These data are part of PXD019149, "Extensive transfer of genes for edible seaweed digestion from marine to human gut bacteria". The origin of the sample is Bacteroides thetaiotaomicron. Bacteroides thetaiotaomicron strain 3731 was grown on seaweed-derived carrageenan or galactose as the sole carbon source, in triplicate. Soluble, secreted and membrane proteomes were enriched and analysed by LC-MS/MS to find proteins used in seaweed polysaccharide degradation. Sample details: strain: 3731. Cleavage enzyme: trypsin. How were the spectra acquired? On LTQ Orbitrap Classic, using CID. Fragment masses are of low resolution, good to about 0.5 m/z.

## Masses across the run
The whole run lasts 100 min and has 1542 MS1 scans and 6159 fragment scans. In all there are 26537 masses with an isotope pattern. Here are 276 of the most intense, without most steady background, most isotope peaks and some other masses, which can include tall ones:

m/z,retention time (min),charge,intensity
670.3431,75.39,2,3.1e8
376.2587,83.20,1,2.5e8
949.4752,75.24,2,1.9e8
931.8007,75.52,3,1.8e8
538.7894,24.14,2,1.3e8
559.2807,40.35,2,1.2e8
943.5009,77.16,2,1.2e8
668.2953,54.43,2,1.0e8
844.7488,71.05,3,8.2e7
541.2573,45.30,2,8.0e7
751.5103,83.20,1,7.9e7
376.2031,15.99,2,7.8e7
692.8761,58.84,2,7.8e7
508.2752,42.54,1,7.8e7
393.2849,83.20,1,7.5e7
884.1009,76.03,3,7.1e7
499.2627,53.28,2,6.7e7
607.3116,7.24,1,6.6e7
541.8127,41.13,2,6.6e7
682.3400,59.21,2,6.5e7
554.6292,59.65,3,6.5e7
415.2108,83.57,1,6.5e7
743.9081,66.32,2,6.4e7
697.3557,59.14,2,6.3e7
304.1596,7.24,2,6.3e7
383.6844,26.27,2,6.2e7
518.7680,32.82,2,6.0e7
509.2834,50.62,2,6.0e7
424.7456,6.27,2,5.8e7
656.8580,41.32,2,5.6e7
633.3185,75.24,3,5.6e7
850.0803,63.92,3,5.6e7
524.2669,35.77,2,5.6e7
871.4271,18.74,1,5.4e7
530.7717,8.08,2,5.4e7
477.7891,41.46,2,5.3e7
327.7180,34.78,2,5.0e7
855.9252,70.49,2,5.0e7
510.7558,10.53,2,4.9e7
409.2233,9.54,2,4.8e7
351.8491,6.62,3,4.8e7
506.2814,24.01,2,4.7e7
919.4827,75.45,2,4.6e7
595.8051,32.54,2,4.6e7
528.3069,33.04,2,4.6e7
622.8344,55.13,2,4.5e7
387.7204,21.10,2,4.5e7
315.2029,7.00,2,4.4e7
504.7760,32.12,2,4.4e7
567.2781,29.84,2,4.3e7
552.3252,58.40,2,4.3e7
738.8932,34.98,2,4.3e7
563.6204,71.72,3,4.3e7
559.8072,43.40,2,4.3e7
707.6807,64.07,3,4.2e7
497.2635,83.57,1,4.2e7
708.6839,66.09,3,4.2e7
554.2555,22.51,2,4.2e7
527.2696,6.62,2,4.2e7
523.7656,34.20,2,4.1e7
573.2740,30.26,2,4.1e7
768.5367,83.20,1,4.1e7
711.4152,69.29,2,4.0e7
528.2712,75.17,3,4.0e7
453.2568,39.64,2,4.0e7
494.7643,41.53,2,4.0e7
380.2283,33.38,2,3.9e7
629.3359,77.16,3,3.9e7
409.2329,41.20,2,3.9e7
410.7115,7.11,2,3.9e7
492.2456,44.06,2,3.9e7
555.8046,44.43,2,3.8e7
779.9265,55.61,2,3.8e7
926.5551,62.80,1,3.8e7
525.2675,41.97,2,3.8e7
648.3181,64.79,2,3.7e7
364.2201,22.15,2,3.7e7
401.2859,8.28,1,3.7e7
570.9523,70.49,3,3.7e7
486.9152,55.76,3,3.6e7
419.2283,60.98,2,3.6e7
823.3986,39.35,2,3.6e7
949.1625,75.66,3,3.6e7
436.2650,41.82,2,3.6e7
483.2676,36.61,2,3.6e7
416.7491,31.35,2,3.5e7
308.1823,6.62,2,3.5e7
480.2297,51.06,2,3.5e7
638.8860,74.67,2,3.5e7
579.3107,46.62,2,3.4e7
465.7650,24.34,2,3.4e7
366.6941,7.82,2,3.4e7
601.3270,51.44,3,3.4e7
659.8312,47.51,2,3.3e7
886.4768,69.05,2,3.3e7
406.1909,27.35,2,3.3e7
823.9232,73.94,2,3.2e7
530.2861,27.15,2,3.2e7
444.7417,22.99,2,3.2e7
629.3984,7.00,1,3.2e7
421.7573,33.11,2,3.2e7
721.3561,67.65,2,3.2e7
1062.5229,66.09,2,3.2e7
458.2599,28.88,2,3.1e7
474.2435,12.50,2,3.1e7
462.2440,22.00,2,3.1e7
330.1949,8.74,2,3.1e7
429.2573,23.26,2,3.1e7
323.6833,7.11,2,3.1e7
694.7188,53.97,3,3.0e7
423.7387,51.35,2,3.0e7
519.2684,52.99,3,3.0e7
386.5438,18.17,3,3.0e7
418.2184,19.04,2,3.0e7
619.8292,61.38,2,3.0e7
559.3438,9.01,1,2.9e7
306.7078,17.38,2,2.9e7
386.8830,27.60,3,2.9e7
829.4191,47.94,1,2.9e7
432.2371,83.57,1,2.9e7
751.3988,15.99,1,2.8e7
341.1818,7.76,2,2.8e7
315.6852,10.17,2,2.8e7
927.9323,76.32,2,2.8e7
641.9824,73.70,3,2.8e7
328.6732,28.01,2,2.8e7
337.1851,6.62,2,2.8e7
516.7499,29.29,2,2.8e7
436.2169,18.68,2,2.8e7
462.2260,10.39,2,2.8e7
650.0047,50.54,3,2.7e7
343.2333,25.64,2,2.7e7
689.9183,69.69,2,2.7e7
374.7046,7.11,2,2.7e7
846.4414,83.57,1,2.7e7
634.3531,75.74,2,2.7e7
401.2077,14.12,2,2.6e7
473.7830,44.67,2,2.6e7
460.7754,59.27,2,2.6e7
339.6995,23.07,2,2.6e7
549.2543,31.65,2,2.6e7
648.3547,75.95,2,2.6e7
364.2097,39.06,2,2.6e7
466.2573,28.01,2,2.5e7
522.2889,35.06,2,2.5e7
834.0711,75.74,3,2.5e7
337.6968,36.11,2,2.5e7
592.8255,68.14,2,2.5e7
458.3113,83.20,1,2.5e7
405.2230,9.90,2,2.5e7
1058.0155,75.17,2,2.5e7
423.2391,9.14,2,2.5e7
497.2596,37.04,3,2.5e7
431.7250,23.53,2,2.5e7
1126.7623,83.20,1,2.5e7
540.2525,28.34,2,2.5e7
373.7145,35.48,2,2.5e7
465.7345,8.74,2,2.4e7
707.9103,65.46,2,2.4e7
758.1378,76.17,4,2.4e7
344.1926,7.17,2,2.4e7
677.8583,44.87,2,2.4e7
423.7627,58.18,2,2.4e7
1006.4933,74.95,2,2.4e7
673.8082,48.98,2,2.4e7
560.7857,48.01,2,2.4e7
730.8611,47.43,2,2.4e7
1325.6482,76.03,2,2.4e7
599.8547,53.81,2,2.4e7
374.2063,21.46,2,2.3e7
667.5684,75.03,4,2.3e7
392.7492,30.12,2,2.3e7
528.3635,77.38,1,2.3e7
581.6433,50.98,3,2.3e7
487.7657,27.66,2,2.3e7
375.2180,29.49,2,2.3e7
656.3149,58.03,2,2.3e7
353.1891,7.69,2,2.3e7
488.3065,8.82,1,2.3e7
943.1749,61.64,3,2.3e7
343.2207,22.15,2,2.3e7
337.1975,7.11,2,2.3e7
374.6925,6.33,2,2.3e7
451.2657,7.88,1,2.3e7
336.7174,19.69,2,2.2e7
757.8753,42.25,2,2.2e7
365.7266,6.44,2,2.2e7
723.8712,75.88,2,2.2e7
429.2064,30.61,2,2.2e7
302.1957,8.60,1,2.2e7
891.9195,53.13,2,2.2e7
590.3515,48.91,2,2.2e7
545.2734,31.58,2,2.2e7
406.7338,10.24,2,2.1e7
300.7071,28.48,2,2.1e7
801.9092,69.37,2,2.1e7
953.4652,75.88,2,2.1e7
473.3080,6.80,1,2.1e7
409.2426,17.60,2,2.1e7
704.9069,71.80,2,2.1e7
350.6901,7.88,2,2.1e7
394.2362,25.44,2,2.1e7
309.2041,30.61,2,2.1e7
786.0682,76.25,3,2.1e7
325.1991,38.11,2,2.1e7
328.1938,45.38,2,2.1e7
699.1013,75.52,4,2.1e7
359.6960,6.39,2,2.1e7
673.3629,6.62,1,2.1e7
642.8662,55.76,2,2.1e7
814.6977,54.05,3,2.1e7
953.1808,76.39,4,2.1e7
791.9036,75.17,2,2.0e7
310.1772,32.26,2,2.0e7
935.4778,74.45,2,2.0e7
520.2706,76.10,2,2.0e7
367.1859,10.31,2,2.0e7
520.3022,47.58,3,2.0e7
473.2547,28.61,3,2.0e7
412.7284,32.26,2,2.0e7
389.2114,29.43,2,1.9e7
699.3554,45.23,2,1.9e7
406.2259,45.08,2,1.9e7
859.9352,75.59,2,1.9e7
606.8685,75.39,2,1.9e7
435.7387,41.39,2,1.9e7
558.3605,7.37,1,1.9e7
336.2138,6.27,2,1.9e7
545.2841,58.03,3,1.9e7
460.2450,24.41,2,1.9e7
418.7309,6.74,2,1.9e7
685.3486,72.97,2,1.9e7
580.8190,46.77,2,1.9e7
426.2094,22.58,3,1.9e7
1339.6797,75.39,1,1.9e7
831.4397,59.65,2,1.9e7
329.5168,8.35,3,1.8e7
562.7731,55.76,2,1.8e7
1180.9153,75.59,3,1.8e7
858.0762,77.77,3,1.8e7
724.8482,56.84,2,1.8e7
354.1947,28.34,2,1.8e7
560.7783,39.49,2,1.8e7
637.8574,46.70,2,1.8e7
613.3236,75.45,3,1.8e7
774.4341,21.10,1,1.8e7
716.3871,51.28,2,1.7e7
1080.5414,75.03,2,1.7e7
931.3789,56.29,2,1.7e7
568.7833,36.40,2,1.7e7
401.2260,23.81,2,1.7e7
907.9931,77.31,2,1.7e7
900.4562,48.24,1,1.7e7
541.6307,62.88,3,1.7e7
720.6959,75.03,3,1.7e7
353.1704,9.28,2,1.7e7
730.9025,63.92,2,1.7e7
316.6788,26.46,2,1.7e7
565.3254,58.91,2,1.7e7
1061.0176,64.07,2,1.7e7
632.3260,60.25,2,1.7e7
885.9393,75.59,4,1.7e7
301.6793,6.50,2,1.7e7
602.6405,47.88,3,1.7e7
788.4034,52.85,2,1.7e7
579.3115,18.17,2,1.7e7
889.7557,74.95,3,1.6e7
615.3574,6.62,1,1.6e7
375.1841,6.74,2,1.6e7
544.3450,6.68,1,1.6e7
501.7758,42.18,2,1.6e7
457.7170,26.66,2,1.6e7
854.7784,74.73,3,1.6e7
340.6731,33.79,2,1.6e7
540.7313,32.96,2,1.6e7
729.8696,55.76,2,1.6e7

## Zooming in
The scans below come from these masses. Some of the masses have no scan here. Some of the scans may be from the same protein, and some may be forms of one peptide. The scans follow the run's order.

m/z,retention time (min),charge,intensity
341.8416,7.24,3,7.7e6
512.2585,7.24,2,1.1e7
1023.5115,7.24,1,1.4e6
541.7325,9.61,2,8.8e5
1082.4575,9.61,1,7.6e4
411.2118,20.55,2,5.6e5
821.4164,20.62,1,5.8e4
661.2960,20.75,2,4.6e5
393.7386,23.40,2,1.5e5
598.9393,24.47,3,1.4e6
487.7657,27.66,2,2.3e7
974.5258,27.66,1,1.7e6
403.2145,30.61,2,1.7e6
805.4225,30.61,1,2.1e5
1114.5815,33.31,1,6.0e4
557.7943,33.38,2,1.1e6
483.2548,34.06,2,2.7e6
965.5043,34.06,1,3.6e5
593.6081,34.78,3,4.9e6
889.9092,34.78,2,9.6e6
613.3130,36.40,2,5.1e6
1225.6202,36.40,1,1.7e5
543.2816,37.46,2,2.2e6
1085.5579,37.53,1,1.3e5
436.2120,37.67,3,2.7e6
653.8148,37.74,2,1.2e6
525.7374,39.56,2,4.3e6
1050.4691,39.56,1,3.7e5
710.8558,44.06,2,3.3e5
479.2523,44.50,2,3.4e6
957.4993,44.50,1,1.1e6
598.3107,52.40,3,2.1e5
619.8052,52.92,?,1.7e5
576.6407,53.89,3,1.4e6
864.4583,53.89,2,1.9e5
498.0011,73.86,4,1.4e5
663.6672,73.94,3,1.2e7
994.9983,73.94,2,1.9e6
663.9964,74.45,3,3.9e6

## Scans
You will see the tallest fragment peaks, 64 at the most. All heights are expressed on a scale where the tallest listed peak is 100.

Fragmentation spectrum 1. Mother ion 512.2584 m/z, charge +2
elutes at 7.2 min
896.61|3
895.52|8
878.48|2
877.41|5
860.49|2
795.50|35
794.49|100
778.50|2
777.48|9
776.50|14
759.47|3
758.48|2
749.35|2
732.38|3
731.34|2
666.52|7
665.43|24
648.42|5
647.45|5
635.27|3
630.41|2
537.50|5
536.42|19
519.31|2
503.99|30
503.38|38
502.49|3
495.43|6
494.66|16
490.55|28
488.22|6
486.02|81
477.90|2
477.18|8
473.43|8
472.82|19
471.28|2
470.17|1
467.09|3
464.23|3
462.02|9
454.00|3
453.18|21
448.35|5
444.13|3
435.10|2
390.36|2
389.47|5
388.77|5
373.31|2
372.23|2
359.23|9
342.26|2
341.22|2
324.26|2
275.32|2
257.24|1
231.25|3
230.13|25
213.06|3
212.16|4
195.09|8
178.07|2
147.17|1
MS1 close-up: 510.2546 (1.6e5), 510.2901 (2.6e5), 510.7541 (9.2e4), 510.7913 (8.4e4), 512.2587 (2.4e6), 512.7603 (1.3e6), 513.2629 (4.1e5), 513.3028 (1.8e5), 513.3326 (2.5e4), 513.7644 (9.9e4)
Likeliest peptide: TQEEFNKK, 0.99
From: Membrane protein (BatF92_02180, A0A0P0F000)
Assigned peaks:
y1: 147.17
b2-H2O: 212.16
b2: 230.13
y2: 275.32
b3-H2O: 341.22
b3-NH3: 342.26
b3: 359.23
y7²⁺: 462.02
b4-NH3: 471.28
b4: 488.22
precursor-H2O²⁺: 503.38
y4: 536.42
y4 M+1: 537.50
b5: 635.27
y5-H2O: 647.45
y5: 665.43
y5 M+1: 666.52
b6-H2O: 731.34
b6-NH3: 732.38
b6: 749.35
y6-H2O: 776.50
y6: 794.49
y6 M+1: 795.50
b7: 877.41
b7 M+1: 878.48

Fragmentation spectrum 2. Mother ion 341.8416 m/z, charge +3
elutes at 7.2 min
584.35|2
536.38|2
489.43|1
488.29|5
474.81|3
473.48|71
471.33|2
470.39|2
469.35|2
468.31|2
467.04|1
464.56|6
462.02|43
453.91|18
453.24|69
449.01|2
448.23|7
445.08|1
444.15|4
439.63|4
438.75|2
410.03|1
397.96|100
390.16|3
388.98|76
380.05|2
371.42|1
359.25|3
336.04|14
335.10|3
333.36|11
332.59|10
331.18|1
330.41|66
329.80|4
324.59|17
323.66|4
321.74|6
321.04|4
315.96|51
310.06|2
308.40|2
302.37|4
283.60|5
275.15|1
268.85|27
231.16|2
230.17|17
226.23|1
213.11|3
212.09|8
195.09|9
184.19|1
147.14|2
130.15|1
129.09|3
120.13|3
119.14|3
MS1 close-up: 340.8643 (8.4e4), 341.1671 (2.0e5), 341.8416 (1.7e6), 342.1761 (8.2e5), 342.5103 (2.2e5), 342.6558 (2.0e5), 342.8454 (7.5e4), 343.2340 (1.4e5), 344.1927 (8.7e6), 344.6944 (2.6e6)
The same neutral mass as scan 1, in a different charge state and at about the same time. The peaks in common include that scan's b2, b3, b4, y1 and y7²⁺.
Likeliest peptide: TQEEFNKK, 0.99
From: Membrane protein (BatF92_02180, A0A0P0F000)
Assigned peaks:
y1: 147.14
y3²⁺: 195.09
b2-H2O: 212.09
b2: 230.17
y4²⁺: 268.85
y5-H2O²⁺ or y5-NH3²⁺: 324.59
y5²⁺: 333.36
precursor-H2O³⁺: 336.04
b3: 359.25
y6-H2O²⁺ or y3: 388.98
y6²⁺: 397.96
y7²⁺: 462.02
b4: 488.29
b4 M+1: 489.43

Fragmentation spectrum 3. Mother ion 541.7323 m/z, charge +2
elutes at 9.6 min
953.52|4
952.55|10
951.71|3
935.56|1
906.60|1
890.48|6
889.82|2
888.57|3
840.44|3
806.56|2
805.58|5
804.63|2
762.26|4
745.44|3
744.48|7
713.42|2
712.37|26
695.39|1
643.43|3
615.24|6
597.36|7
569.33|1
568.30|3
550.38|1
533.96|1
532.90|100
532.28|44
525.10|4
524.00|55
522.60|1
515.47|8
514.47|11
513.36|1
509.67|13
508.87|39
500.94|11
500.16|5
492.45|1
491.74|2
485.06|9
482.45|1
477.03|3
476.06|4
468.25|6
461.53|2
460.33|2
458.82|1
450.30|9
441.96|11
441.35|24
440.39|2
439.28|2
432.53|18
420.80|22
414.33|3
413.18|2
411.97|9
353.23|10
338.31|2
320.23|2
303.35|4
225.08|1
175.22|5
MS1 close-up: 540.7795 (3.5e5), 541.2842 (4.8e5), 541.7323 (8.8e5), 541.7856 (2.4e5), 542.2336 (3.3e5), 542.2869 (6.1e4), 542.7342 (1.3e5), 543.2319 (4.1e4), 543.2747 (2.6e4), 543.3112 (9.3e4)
Likeliest peptide: ELQDM(ox)M(ox)QR, 0.99
From: Membrane protein (BatF92_02180, A0A0P0F000)
Assigned peaks:
y1: 175.22
y2: 303.35
b3-H2O: 353.23
y6-H2O²⁺: 411.97
y6²⁺: 420.80
y3: 450.30
b4-H2O: 468.25
precursor-H2O²⁺: 532.90
y4: 597.36
b5-H2O: 615.24
y5: 712.37
y5 M+1: 713.42
b6-H2O: 762.26
y6: 840.44
b7-H2O: 890.48

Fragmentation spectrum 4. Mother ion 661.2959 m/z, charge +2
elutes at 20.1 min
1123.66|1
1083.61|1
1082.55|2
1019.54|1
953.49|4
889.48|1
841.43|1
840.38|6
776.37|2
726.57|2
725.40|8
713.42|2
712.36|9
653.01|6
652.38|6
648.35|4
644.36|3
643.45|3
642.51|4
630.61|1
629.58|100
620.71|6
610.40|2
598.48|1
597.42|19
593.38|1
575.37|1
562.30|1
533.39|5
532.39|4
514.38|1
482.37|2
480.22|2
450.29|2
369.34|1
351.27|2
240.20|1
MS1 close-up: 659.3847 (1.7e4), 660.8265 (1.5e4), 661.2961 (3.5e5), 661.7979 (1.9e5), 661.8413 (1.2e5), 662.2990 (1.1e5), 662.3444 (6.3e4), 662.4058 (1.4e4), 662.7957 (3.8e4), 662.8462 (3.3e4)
Against scan 3, the neutral mass is about 239.13 Da heavier. The peaks in common include that scan's y3, y4, y5 and y6.
Likeliest peptide: (pyro)-QKELQDM(ox)M(ox)QR, 0.99
From: Membrane protein (BatF92_02180, A0A0P0F000)
Assigned peaks:
b2: 240.20
b3-H2O: 351.27
y3: 450.29
b4: 482.37
y4: 597.42
y4 M+1: 598.48
b5: 610.40
precursor-H2O²⁺: 652.38
y5: 712.36
y5 M+1: 713.42
b6: 725.40
b6 M+1: 726.57
y6: 840.38
y6 M+1: 841.43
y7: 953.49
b8: 1019.54
y8: 1082.55
y8 M+1: 1083.61

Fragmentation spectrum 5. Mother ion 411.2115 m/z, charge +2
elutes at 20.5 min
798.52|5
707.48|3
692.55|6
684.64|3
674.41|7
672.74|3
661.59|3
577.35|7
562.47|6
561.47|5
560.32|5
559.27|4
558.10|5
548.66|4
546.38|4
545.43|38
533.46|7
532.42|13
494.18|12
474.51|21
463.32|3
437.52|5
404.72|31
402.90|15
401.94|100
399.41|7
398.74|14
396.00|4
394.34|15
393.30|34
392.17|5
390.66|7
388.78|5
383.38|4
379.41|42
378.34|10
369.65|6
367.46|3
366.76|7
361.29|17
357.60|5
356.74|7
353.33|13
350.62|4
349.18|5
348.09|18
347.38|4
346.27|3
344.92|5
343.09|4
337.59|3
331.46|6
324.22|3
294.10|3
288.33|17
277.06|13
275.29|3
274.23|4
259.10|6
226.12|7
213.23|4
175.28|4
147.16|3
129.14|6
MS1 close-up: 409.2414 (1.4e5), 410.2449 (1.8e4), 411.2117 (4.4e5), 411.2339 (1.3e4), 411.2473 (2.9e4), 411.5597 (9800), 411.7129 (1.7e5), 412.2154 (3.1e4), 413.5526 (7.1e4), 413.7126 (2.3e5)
Likeliest peptide: M(ox)EALSVR, 0.99
From: Antitoxin (BatF92_48010, A0A174WRP9)
Assigned peaks:
y1: 175.28
b2-H2O: 259.10
y2: 274.23
b2: 277.06
b3: 348.09
y3: 361.29
precursor-H2O²⁺: 401.94
y4: 474.51
y5: 545.43
y5 M+1: 546.38
y6: 674.41

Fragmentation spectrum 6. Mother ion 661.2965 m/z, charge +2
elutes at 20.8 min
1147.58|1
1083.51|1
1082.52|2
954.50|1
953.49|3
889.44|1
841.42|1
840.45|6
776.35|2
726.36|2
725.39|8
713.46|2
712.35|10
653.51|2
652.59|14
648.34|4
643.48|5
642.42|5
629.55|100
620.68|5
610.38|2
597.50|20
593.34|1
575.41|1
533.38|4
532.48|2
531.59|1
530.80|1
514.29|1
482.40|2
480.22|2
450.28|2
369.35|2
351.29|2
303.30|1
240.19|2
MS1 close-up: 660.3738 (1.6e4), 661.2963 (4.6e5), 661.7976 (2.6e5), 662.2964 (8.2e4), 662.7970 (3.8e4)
Same precursor as scan 4. Recurring here: scan 4's b4, b5, b6, y3, y5, y6 and y7.
Likeliest peptide: (pyro)-QKELQDM(ox)M(ox)QR, 0.99
From: Membrane protein (BatF92_02180, A0A0P0F000)
Assigned peaks:
b3-H2O: 351.29
y3: 450.28
b4: 482.40
y4 or y9-NH3²⁺: 597.50
b5: 610.38
precursor-H2O²⁺: 652.59
y5: 712.35
y5 M+1: 713.46
b6: 725.39
b6 M+1: 726.36
y6: 840.45
y6 M+1: 841.42
y7: 953.49
y7 M+1: 954.50
b9: 1147.58

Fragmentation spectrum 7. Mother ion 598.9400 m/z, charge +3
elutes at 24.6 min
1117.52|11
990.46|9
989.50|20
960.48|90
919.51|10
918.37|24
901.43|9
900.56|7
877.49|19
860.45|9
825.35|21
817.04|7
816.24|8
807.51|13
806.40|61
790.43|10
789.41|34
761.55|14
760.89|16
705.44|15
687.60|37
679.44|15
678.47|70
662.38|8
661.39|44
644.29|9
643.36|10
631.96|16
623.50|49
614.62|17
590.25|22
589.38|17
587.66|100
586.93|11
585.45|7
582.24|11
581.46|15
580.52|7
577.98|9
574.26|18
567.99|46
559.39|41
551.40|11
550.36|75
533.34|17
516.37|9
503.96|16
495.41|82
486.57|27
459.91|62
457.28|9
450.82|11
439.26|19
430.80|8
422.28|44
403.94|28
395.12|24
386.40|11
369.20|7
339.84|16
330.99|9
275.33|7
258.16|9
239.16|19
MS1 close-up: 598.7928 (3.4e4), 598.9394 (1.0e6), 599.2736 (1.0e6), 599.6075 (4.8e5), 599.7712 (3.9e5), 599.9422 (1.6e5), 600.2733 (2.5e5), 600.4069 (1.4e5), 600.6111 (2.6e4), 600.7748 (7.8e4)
Likeliest peptide: QEQFQQEAQQQM(ox)QK, 0.99
From: Membrane protein (BatF92_02180, A0A0P0F000)
Assigned peaks:
b2: 258.16
y2: 275.33
y5²⁺: 339.84
b3-NH3: 369.20
y6²⁺: 403.94
y3: 422.28
y7²⁺: 439.26
b7-H2O²⁺: 450.82
b7²⁺: 459.91
b8²⁺: 495.41
y8²⁺: 503.96
b4: 533.34
y4: 550.36
y4 M+1: 551.40
b9²⁺: 559.39
y9²⁺: 567.99
b10²⁺: 623.50
y10²⁺: 631.96
b5-H2O: 643.36
b5: 661.39
b5 M+1: 662.38
y5: 678.47
y5 M+1: 679.44
b11²⁺: 687.60
y11²⁺: 705.44
b6: 789.41
b6 M+1: 790.43
y6: 806.40
y6 M+1: 807.51
y7-NH3: 860.45
y7: 877.49
b7-H2O: 900.56
b7: 918.37
b7 M+1: 919.51
b8: 989.50
b8 M+1: 990.46
b9: 1117.52

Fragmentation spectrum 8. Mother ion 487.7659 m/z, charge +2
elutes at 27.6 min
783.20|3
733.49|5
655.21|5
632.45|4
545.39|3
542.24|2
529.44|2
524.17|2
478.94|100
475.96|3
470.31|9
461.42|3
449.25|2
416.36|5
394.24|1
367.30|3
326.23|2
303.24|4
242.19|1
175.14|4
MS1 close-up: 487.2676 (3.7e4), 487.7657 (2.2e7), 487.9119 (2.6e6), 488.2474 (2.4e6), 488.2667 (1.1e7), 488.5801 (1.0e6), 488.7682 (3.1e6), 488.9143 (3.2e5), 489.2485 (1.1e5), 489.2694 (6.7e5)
Likeliest peptide: QLTSELQR, 0.99
From: Membrane protein (BatF92_02180, A0A0P0F000)
Assigned peaks:
y1: 175.14
b2: 242.19
y2: 303.24
b3-NH3: 326.23
y6²⁺: 367.30
y3: 416.36
precursor-H2O²⁺: 478.94
b5-NH3: 542.24
y4: 545.39
y5: 632.45
y6: 733.49

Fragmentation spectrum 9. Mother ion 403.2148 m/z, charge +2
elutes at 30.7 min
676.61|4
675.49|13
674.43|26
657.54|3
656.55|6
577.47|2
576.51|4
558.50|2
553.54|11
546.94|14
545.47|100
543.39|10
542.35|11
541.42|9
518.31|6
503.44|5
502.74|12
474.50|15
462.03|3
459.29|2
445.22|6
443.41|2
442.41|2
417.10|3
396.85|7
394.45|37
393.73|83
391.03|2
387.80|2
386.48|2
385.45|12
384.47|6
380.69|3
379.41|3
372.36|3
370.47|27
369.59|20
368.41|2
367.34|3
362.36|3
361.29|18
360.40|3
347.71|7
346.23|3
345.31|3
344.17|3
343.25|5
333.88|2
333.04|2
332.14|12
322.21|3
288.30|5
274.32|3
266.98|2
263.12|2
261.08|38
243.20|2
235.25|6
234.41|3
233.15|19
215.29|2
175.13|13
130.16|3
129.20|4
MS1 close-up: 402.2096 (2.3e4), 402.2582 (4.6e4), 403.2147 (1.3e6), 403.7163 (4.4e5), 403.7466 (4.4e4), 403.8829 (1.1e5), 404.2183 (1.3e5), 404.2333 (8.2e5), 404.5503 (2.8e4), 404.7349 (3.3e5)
Against scan 5, this peptide measures about 15.99 Da lighter. The peaks in common include scan 5's y1, y2, y3, y5 and y6. Shifted by that mass: that scan's b2 to 261.08, b3 to 332.14.
Likeliest peptide: MEALSVR, 0.99
From: Antitoxin (BatF92_48010, A0A174WRP9)
Assigned peaks:
y1: 175.13
a2: 233.15
b2-H2O: 243.20
b2: 261.08
y2: 274.32
b3: 332.14
y3-H2O: 343.25
y3: 361.29
y3 M+1: 362.36
precursor-H2O²⁺: 393.73
b4: 445.22
y5: 545.47
y6: 674.43
y6 M+1: 675.49

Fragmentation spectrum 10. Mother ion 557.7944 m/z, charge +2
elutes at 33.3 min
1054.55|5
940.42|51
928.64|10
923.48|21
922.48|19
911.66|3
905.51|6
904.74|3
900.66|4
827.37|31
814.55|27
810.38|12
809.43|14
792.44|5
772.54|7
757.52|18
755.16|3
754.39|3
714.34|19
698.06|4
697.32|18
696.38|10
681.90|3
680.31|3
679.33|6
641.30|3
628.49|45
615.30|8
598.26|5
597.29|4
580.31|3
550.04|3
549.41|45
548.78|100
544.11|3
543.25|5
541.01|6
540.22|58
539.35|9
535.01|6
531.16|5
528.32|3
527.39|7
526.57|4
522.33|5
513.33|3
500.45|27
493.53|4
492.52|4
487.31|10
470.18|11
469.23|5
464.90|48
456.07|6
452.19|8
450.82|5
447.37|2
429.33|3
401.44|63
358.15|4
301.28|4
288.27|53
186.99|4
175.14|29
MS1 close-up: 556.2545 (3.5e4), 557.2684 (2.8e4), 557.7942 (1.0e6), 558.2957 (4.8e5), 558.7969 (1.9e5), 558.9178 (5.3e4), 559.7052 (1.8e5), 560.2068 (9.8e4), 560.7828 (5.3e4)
Likeliest peptide: ADNGEQVLIR, 0.99
From: Antitoxin (BatF92_48010, A0A174WRP9)
Assigned peaks:
y1: 175.14
b2: 186.99
y2: 288.27
b3: 301.28
b4: 358.15
y3: 401.44
y8²⁺: 464.90
b5-H2O: 469.23
b5-NH3: 470.18
b5: 487.31
y4: 500.45
y9²⁺: 522.33
precursor-H2O²⁺: 548.78
b6-H2O: 597.29
b6-NH3: 598.26
b6: 615.30
y5: 628.49
b7-H2O: 696.38
b7-NH3: 697.32
b7: 714.34
y6: 757.52
b8-H2O: 809.43
y7: 814.55
b8: 827.37
y8-NH3: 911.66
b9-H2O: 922.48
b9-NH3: 923.48
y8: 928.64
b9: 940.42

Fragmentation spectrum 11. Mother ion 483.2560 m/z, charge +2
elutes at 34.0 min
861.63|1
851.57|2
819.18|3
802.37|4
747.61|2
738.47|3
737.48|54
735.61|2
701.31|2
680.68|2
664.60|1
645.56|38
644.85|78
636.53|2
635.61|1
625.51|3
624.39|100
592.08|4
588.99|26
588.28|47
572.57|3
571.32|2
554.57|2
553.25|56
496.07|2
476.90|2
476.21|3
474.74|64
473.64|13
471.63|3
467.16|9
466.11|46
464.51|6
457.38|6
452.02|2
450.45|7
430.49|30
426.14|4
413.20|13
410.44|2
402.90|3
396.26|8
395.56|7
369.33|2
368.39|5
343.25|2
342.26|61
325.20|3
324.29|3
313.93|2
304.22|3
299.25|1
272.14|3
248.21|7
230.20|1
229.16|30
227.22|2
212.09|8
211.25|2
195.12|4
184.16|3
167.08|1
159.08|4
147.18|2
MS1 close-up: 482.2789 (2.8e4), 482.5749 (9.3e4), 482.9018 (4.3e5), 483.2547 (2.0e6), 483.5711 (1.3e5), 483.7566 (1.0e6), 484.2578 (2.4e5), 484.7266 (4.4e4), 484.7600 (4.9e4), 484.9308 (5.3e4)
Likeliest peptide: NNLAASFTK, 0.99
From: Antitoxin (BatF92_48010, A0A174WRP9)
Assigned peaks:
y1: 147.18
b2-NH3: 212.09
b2: 229.16
y2: 248.21
b3-H2O: 324.29
b3-NH3: 325.20
b3: 342.26
b4-NH3: 396.26
b4: 413.20
precursor-H2O²⁺: 474.74
y5: 553.25
b6: 571.32
y6: 624.39
y6 M+1: 625.51
y7: 737.48
y7 M+1: 738.47
b8-NH3: 802.37

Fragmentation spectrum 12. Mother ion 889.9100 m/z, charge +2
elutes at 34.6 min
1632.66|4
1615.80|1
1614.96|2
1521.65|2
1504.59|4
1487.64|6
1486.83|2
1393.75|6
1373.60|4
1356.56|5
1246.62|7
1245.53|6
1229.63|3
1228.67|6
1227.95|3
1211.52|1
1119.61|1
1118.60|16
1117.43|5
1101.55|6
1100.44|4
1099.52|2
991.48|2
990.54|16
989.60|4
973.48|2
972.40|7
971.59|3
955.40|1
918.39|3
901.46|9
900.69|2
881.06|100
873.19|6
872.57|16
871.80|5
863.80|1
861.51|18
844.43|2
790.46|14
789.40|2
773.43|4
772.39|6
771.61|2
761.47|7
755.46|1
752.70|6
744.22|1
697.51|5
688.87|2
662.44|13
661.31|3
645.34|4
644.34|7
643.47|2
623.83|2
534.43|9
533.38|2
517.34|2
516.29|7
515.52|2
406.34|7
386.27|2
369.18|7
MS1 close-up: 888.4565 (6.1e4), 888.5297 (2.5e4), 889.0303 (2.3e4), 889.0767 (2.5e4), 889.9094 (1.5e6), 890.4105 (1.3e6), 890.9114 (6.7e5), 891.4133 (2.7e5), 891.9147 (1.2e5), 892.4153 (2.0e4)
Compared with scan 7, this peptide measures about 15.99 Da lighter. The peaks in common include that scan's b5, b6, b7, b8 and b9. Shifted by that mass: scan 7's y3 to 406.34, y4 to 534.43, y5 to 662.44, y6 to 790.46, y7 to 861.51.
Likeliest peptide: QEQFQQEAQQQMQK, 0.99
From: Membrane protein (BatF92_02180, A0A0P0F000)
Assigned peaks:
b3-NH3: 369.18
b3: 386.27
y3: 406.34
y4: 534.43
b5: 661.31
y5: 662.44
y11²⁺: 697.51
b6-NH3: 772.39
b6: 789.40
y6: 790.46
y7-NH3: 844.43
y7: 861.51
precursor-H2O²⁺: 881.06
b7-NH3: 901.46
b7: 918.39
b8-H2O: 971.59
b8: 989.60
y8: 990.54
y8 M+1: 991.48
b9-H2O: 1099.52
y9-NH3: 1101.55
b9: 1117.43
y9: 1118.60
y9 M+1: 1119.61
b10: 1245.53
y10: 1246.62
b11-NH3: 1356.56
b11: 1373.60
y11: 1393.75
b12-NH3: 1487.64
b12: 1504.59

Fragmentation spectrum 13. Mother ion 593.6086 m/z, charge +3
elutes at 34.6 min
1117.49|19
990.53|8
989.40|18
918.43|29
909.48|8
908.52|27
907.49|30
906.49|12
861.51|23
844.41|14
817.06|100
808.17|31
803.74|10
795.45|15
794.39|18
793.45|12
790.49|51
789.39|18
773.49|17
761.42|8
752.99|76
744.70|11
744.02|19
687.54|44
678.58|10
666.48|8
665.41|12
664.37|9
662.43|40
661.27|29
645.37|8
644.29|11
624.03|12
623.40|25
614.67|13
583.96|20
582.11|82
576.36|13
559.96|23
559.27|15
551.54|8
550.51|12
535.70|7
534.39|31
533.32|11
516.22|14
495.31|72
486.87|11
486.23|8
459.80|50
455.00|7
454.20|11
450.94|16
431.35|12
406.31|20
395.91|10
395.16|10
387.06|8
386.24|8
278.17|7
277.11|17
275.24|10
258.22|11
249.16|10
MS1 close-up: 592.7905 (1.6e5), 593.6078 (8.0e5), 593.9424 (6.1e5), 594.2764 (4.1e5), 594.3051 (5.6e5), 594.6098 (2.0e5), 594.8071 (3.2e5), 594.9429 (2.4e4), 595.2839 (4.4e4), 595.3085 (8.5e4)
The same neutral mass as scan 12, in a different charge state and at about the same time. Shared peaks include scan 12's b7, b8, b9, y3, y4, y5, y6 and y7.
Likeliest peptide: QEQFQQEAQQQMQK, 0.99
From: Membrane protein (BatF92_02180, A0A0P0F000)
Assigned peaks:
b2 or y2-NH3: 258.22
y2: 275.24
b3: 386.24
y6²⁺: 395.91
y3: 406.31
y7²⁺: 431.35
b7-H2O²⁺: 450.94
b7²⁺: 459.80
b8-H2O²⁺: 486.23
b8²⁺: 495.31
b4-NH3 or y4-H2O: 516.22
b4: 533.32
y4: 534.39
b9²⁺: 559.27
y9²⁺: 559.96
b10²⁺: 623.40
y10²⁺: 624.03
b5-NH3 or y5-H2O: 644.29
b5: 661.27
y5: 662.43
b11-H2O²⁺: 678.58
b11²⁺: 687.54
b12-H2O²⁺: 744.02
b12²⁺: 752.99
b6: 789.39
y6: 790.49
b13-H2O²⁺: 808.17
b13²⁺: 817.06
y7-NH3: 844.41
y7: 861.51
b7: 918.43
b8: 989.40
b9: 1117.49

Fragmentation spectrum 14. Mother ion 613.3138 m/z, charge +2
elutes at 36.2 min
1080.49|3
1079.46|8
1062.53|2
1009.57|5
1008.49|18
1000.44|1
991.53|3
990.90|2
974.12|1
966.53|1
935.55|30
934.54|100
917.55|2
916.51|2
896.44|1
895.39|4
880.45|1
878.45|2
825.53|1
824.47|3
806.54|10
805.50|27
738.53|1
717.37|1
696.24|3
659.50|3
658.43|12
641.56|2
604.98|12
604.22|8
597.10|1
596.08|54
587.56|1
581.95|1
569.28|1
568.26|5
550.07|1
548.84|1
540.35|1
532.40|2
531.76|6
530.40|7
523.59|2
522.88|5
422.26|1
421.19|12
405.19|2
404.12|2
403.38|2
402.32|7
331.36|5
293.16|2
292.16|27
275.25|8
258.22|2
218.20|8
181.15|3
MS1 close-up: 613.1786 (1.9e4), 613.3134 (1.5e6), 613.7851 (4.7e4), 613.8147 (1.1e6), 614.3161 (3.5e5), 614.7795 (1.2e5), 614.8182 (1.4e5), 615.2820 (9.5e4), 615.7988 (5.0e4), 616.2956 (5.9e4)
Likeliest peptide: YQEFQQAIAK, 0.99
From: Membrane protein (BatF92_02180, A0A0P0F000)
Assigned peaks:
y2: 218.20
b2-NH3: 275.25
b2: 292.16
y3: 331.36
y4: 402.32
y4 M+1: 403.38
b3-NH3: 404.12
b3: 421.19
b3 M+1: 422.26
y9-H2O²⁺: 522.88
y5: 530.40
y9²⁺: 531.76
b4: 568.26
b4 M+1: 569.28
precursor-H2O²⁺: 604.22
y6: 658.43
y6 M+1: 659.50
b5: 696.24
y7: 805.50
y7 M+1: 806.54
b6: 824.47
b6 M+1: 825.53
b7-NH3: 878.45
b7: 895.39
b7 M+1: 896.44
y8: 934.54
y8 M+1: 935.55
b8-NH3: 991.53
b8: 1008.49
b8 M+1: 1009.57
b9: 1079.46
b9 M+1: 1080.49

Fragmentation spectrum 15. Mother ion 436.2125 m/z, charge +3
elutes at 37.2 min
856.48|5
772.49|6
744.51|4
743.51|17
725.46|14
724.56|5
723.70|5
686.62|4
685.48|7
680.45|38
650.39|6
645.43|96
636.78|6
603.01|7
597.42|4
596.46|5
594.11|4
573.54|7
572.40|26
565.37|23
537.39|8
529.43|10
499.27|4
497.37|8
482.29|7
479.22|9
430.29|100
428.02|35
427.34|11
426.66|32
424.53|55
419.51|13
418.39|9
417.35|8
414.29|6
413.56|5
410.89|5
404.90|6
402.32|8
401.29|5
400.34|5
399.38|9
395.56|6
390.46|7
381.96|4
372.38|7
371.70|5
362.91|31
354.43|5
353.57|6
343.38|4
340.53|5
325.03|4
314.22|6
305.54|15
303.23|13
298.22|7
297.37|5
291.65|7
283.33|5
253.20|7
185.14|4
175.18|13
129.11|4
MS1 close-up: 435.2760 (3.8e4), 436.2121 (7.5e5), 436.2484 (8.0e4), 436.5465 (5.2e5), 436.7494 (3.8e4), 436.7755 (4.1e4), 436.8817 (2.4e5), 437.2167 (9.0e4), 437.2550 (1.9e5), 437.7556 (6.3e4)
Likeliest peptide: QKELQDMMQR, 0.99
From: Membrane protein (BatF92_02180, A0A0P0F000)
Assigned peaks:
y1: 175.18
y2: 303.23
b5-H2O²⁺: 305.54
b5²⁺: 314.22
b6-H2O²⁺: 362.91
y6²⁺: 404.90
precursor-H2O³⁺: 430.29
b4-NH3: 482.29
b4: 499.27
y4: 565.37
y5: 680.45
b6-NH3: 725.46

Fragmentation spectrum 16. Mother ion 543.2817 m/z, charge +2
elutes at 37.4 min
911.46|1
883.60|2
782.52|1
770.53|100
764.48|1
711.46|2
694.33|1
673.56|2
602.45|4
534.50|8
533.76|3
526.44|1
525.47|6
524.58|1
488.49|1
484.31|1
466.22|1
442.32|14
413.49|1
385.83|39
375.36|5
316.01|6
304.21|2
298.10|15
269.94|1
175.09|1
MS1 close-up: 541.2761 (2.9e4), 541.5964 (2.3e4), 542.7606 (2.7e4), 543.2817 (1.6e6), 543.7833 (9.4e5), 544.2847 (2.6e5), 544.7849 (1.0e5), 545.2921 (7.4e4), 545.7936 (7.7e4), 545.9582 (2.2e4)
Likeliest peptide: DSLPANIAER, 0.99
From: Membrane protein (BatF92_02180, A0A0P0F000)
Assigned peaks:
b3-H2O: 298.10
y2: 304.21
y3: 375.36
y7²⁺: 385.83
y8²⁺: 442.32
b5: 484.31
precursor-H2O²⁺: 534.50
y5: 602.45
y6: 673.56
b7: 711.46
b8-H2O: 764.48
y7: 770.53
b8: 782.52

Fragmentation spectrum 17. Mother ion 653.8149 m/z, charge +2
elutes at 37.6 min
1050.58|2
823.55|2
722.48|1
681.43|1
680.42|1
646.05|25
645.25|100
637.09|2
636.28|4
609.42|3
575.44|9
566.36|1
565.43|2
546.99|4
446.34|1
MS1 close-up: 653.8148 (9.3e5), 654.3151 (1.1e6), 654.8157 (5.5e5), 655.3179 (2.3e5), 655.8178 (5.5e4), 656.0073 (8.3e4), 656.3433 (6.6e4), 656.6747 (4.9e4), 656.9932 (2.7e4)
Likeliest peptide: QKELQDMMQR, 0.90
From: Membrane protein (BatF92_02180, A0A0P0F000)
Assigned peaks:
y4: 565.43
b5-H2O: 609.42
precursor-H2O²⁺: 645.25

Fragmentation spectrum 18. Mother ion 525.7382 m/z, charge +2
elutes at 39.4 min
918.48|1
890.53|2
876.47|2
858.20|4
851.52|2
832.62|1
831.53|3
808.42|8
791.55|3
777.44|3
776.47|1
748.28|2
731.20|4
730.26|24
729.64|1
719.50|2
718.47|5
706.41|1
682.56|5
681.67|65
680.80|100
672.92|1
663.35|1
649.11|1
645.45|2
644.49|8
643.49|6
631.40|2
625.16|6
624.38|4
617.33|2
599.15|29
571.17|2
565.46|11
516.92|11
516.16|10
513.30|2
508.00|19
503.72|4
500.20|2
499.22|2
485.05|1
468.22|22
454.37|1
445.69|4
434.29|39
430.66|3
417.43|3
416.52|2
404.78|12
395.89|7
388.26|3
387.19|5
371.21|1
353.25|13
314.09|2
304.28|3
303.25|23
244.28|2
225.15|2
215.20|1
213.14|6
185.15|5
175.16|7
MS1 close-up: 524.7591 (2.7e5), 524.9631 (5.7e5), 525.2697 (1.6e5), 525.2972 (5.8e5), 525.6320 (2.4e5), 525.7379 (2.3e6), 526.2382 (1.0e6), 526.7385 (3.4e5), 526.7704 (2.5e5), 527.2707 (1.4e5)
Against scan 3, the neutral mass is about 31.99 Da lighter. Recurring here: that scan's y1 and y2. Shifted by that mass, divided by the ion's charge: scan 3's y4 to 565.46, y6 to 808.42, y6²⁺ to 404.78.
Likeliest peptide: ELQDMMQR, 0.99
From: Membrane protein (BatF92_02180, A0A0P0F000)
Assigned peaks:
y1: 175.16
y2: 303.25
b3-H2O: 353.25
y6²⁺: 404.78
y3: 434.29
b4-H2O: 468.22
precursor-H2O²⁺: 516.92
y4: 565.46
b6-H2O: 730.26
b6-H2O M+1: 731.20
y6: 808.42

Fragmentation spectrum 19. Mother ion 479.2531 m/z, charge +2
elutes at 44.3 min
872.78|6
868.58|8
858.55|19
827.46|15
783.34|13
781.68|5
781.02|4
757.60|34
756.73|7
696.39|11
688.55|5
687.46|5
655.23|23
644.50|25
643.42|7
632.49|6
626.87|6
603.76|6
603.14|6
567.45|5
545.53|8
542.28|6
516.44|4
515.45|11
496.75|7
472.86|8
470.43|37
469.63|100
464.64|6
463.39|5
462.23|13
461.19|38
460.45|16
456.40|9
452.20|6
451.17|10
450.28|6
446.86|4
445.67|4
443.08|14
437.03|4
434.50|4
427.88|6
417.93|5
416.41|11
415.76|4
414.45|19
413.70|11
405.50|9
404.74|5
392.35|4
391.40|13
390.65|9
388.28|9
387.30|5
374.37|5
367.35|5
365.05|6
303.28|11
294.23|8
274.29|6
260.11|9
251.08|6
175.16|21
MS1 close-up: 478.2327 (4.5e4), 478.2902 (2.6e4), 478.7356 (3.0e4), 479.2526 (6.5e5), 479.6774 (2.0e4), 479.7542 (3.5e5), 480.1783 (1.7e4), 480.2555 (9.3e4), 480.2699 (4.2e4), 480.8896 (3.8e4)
Against scan 8, the neutral mass is about 17.03 Da lighter. Recurring here: that scan's y1, y2, y3 and y5.
Likeliest peptide: (pyro)-QLTSELQR, 0.95
From: Membrane protein (BatF92_02180, A0A0P0F000)
Assigned peaks:
y1: 175.16
y2: 303.28
y3: 416.41
b5: 542.28
y5: 632.49
b6: 655.23
b7: 783.34

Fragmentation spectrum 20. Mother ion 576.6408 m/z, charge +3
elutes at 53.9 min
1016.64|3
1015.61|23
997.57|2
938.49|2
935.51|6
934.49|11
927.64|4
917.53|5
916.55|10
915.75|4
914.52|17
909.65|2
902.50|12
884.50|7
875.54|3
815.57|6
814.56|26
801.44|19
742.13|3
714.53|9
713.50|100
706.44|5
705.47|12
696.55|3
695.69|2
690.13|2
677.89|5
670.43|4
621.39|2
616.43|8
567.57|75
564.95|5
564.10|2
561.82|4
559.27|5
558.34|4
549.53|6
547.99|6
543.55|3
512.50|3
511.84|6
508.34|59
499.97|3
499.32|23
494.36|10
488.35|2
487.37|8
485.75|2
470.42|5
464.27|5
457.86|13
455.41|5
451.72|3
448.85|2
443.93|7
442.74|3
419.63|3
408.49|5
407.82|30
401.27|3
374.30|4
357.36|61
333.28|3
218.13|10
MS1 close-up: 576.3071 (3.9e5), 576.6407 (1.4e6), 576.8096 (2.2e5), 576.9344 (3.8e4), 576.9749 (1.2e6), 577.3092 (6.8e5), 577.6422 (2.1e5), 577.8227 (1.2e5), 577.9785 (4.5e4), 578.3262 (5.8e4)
Likeliest peptide: VGREDLMITPELQAR, 0.99
From: Antitoxin (BatF92_48010, A0A174WRP9)
Assigned peaks:
y6²⁺: 357.36
y3: 374.30
b7²⁺: 401.27
y7²⁺: 407.82
b8²⁺: 457.86
y4: 487.37
y4 M+1: 488.35
b9-H2O²⁺: 499.32
b9²⁺: 508.34
y5: 616.43
b11²⁺: 621.39
b6: 670.43
b12²⁺: 677.89
y6: 713.50
y6 M+1: 714.53
b13²⁺: 742.13
b7: 801.44
y7: 814.56
y7 M+1: 815.57
b8: 914.52
y8: 927.64
b9-H2O: 997.57
b9: 1015.61
b9 M+1: 1016.64

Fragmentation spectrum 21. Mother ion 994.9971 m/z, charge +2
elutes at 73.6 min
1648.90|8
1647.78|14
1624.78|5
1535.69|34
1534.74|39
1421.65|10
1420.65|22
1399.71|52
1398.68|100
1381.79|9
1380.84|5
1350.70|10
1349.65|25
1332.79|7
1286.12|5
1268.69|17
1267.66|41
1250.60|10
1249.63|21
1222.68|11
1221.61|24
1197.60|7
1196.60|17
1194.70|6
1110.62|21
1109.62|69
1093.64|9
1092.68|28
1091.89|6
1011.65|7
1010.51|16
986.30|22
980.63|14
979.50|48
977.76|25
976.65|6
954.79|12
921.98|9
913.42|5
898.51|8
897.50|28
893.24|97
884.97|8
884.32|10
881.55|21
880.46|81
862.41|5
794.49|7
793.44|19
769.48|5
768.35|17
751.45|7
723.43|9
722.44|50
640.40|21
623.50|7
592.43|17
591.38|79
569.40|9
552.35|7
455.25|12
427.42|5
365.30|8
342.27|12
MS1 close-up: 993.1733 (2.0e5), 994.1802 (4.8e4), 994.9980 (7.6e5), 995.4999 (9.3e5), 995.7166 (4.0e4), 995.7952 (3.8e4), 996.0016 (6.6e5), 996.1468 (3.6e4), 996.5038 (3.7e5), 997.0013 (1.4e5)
Likeliest peptide: FGHINAQEIVSAMPEFAK, 0.99
From: Membrane protein (BatF92_02180, A0A0P0F000)
Assigned peaks:
b3: 342.27
y3: 365.30
a4: 427.42
b4: 455.25
b5-NH3: 552.35
b5: 569.40
y5: 591.38
y5 M+1: 592.43
b6-NH3: 623.50
b6: 640.40
y6: 722.44
y6 M+1: 723.43
b7-NH3: 751.45
b7: 768.35
b7 M+1: 769.48
y7: 793.44
y7 M+1: 794.49
y8-H2O: 862.41
y8: 880.46
y8 M+1: 881.55
y16²⁺: 893.24
b8: 897.50
b8 M+1: 898.51
y9: 979.50
y9 M+1: 980.63
precursor-H2O²⁺: 986.30
b9: 1010.51
b9 M+1: 1011.65
y10: 1092.68
y10 M+1: 1093.64
b10: 1109.62
b10 M+1: 1110.62
b11: 1196.60
b11 M+1: 1197.60
y11: 1221.61
y11 M+1: 1222.68
b12-H2O: 1249.63
b12-H2O M+1: 1250.60
b12: 1267.66
b12 M+1: 1268.69
y12-NH3: 1332.79
y12: 1349.65
y12 M+1: 1350.70
b13-H2O: 1380.84
b13-NH3: 1381.79
b13: 1398.68
b13 M+1: 1399.71
y13: 1420.65
y13 M+1: 1421.65
y14: 1534.74
y14 M+1: 1535.69
b15: 1624.78
y15: 1647.78
y15 M+1: 1648.90

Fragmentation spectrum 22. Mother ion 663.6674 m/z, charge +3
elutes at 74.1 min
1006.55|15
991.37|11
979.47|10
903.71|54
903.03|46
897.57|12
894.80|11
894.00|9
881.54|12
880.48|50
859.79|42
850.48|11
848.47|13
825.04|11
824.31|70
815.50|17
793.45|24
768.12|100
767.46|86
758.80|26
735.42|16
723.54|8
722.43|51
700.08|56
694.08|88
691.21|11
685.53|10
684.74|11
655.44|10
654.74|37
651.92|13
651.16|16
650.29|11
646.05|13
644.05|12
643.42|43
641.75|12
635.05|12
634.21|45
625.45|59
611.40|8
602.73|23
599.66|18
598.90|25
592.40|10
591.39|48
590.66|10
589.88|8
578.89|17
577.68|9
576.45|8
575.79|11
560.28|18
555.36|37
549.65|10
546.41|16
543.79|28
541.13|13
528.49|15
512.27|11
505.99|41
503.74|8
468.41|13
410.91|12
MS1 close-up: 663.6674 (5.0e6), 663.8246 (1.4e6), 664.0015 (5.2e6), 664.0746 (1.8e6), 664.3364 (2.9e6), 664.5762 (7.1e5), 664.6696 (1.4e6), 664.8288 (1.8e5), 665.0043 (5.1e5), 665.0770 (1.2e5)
Same neutral mass as scan 21, in a different charge state. Recurring here: that scan's b8, y5, y6, y7, y8 and y9.
Likeliest peptide: FGHINAQEIVSAMPEFAK, 0.90
From: Membrane protein (BatF92_02180, A0A0P0F000)
Assigned peaks:
b9²⁺: 505.99
b10²⁺: 555.36
y5: 591.39
y5 M+1: 592.40
b11²⁺: 598.90
y11²⁺: 611.40
b12²⁺: 634.21
b13²⁺: 700.08
y6: 722.43
y6 M+1: 723.54
y14²⁺: 768.12
y7: 793.45
y15²⁺: 824.31
y8: 880.48
y8 M+1: 881.54
b8: 897.57
y9: 979.47

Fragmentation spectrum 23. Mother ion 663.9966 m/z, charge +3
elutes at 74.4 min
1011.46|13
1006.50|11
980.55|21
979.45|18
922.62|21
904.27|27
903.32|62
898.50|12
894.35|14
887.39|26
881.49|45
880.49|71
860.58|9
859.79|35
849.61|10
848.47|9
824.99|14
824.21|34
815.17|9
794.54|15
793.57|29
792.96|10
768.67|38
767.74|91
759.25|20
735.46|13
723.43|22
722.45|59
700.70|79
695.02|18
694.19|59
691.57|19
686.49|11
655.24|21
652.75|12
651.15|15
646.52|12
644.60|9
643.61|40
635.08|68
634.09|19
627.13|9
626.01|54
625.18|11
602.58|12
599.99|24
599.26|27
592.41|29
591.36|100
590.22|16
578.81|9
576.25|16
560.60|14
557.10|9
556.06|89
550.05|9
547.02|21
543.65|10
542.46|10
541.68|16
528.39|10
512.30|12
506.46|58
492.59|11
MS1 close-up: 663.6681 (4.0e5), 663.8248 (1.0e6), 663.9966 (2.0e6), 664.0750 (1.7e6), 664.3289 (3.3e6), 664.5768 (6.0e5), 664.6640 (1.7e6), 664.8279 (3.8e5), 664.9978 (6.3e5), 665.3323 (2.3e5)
Relative to scan 22, this peptide measures about 0.99 Da heavier. Recurring here: scan 22's b9²⁺, y5, y6, y7, y8 and y9.
Likeliest peptide: FGHIN(deam)AQEIVSAMPEFAK, 0.60; or FGHINAQ(deam)EIVSAMPEFAK, 0.25; or something else, 0.15
Too few site-determining ions to place the modification firmly.
From: Membrane protein (BatF92_02180, A0A0P0F000)
Assigned peaks (top candidate):
b9²⁺: 506.46
y10²⁺ or b10-H2O²⁺: 547.02
b10²⁺: 556.06
y5: 591.36
y5 M+1: 592.41
b12²⁺: 635.08
b13²⁺: 700.70
y6: 722.45
y6 M+1: 723.43
y7: 793.57
y7 M+1: 794.54
y8: 880.49
y8 M+1: 881.49
b8: 898.50
y9: 979.45
b9: 1011.46

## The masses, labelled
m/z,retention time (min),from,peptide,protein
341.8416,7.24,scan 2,TQEEFNKK,Membrane protein (A0A0P0F000)
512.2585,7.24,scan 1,TQEEFNKK,Membrane protein (A0A0P0F000)
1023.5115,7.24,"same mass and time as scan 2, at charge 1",TQEEFNKK,Membrane protein (A0A0P0F000)
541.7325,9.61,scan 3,ELQDM(ox)M(ox)QR,Membrane protein (A0A0P0F000)
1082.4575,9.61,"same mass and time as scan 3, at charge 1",ELQDM(ox)M(ox)QR,Membrane protein (A0A0P0F000)
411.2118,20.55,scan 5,M(ox)EALSVR,Antitoxin (A0A174WRP9)
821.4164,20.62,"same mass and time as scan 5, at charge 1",M(ox)EALSVR,Antitoxin (A0A174WRP9)
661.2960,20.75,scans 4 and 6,(pyro)-QKELQDM(ox)M(ox)QR,Membrane protein (A0A0P0F000)
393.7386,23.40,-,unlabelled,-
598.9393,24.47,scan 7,QEQFQQEAQQQM(ox)QK,Membrane protein (A0A0P0F000)
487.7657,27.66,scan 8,QLTSELQR,Membrane protein (A0A0P0F000)
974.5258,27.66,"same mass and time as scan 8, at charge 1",QLTSELQR,Membrane protein (A0A0P0F000)
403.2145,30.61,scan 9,MEALSVR,Antitoxin (A0A174WRP9)
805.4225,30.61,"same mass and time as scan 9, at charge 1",MEALSVR,Antitoxin (A0A174WRP9)
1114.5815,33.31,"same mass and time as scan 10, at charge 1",ADNGEQVLIR,Antitoxin (A0A174WRP9)
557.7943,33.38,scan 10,ADNGEQVLIR,Antitoxin (A0A174WRP9)
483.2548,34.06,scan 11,NNLAASFTK,Antitoxin (A0A174WRP9)
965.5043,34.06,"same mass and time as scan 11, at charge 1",NNLAASFTK,Antitoxin (A0A174WRP9)
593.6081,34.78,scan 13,QEQFQQEAQQQMQK,Membrane protein (A0A0P0F000)
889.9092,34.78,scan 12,QEQFQQEAQQQMQK,Membrane protein (A0A0P0F000)
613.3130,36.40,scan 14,YQEFQQAIAK,Membrane protein (A0A0P0F000)
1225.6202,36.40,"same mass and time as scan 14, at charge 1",YQEFQQAIAK,Membrane protein (A0A0P0F000)
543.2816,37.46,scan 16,DSLPANIAER,Membrane protein (A0A0P0F000)
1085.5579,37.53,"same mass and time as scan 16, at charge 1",DSLPANIAER,Membrane protein (A0A0P0F000)
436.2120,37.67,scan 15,QKELQDMMQR,Membrane protein (A0A0P0F000)
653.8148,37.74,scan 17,QKELQDMMQR,Membrane protein (A0A0P0F000)
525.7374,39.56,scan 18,ELQDMMQR,Membrane protein (A0A0P0F000)
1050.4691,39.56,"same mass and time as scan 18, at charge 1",ELQDMMQR,Membrane protein (A0A0P0F000)
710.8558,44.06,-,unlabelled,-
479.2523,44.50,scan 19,(pyro)-QLTSELQR,Membrane protein (A0A0P0F000)
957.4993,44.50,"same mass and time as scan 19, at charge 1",(pyro)-QLTSELQR,Membrane protein (A0A0P0F000)
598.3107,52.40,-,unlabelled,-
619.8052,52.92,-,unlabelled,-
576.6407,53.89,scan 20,VGREDLMITPELQAR,Antitoxin (A0A174WRP9)
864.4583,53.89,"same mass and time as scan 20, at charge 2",VGREDLMITPELQAR,Antitoxin (A0A174WRP9)
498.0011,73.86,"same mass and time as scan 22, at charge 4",FGHINAQEIVSAMPEFAK,Membrane protein (A0A0P0F000)
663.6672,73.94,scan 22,FGHINAQEIVSAMPEFAK,Membrane protein (A0A0P0F000)
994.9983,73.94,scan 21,FGHINAQEIVSAMPEFAK,Membrane protein (A0A0P0F000)
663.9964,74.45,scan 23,FGHIN(deam)AQEIVSAMPEFAK (site uncertain),Membrane protein (A0A0P0F000)

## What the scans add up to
- Scans 1, 2, 3, 4, 6, 7, 8, 12, 13, 14, 15, 16, 17, 18, 19, 21, 22 and 23: 8 peptides of Membrane protein (BatF92_02180, A0A0P0F000). These scans cover residues 24-41, 52-87 and 89-112 of its 171 residues.
- Scans 5, 9, 10, 11 and 20: 4 peptides of Antitoxin (BatF92_48010, A0A174WRP9). These scans cover residues 1-7, 11-29 and 40-54 of its 83 residues.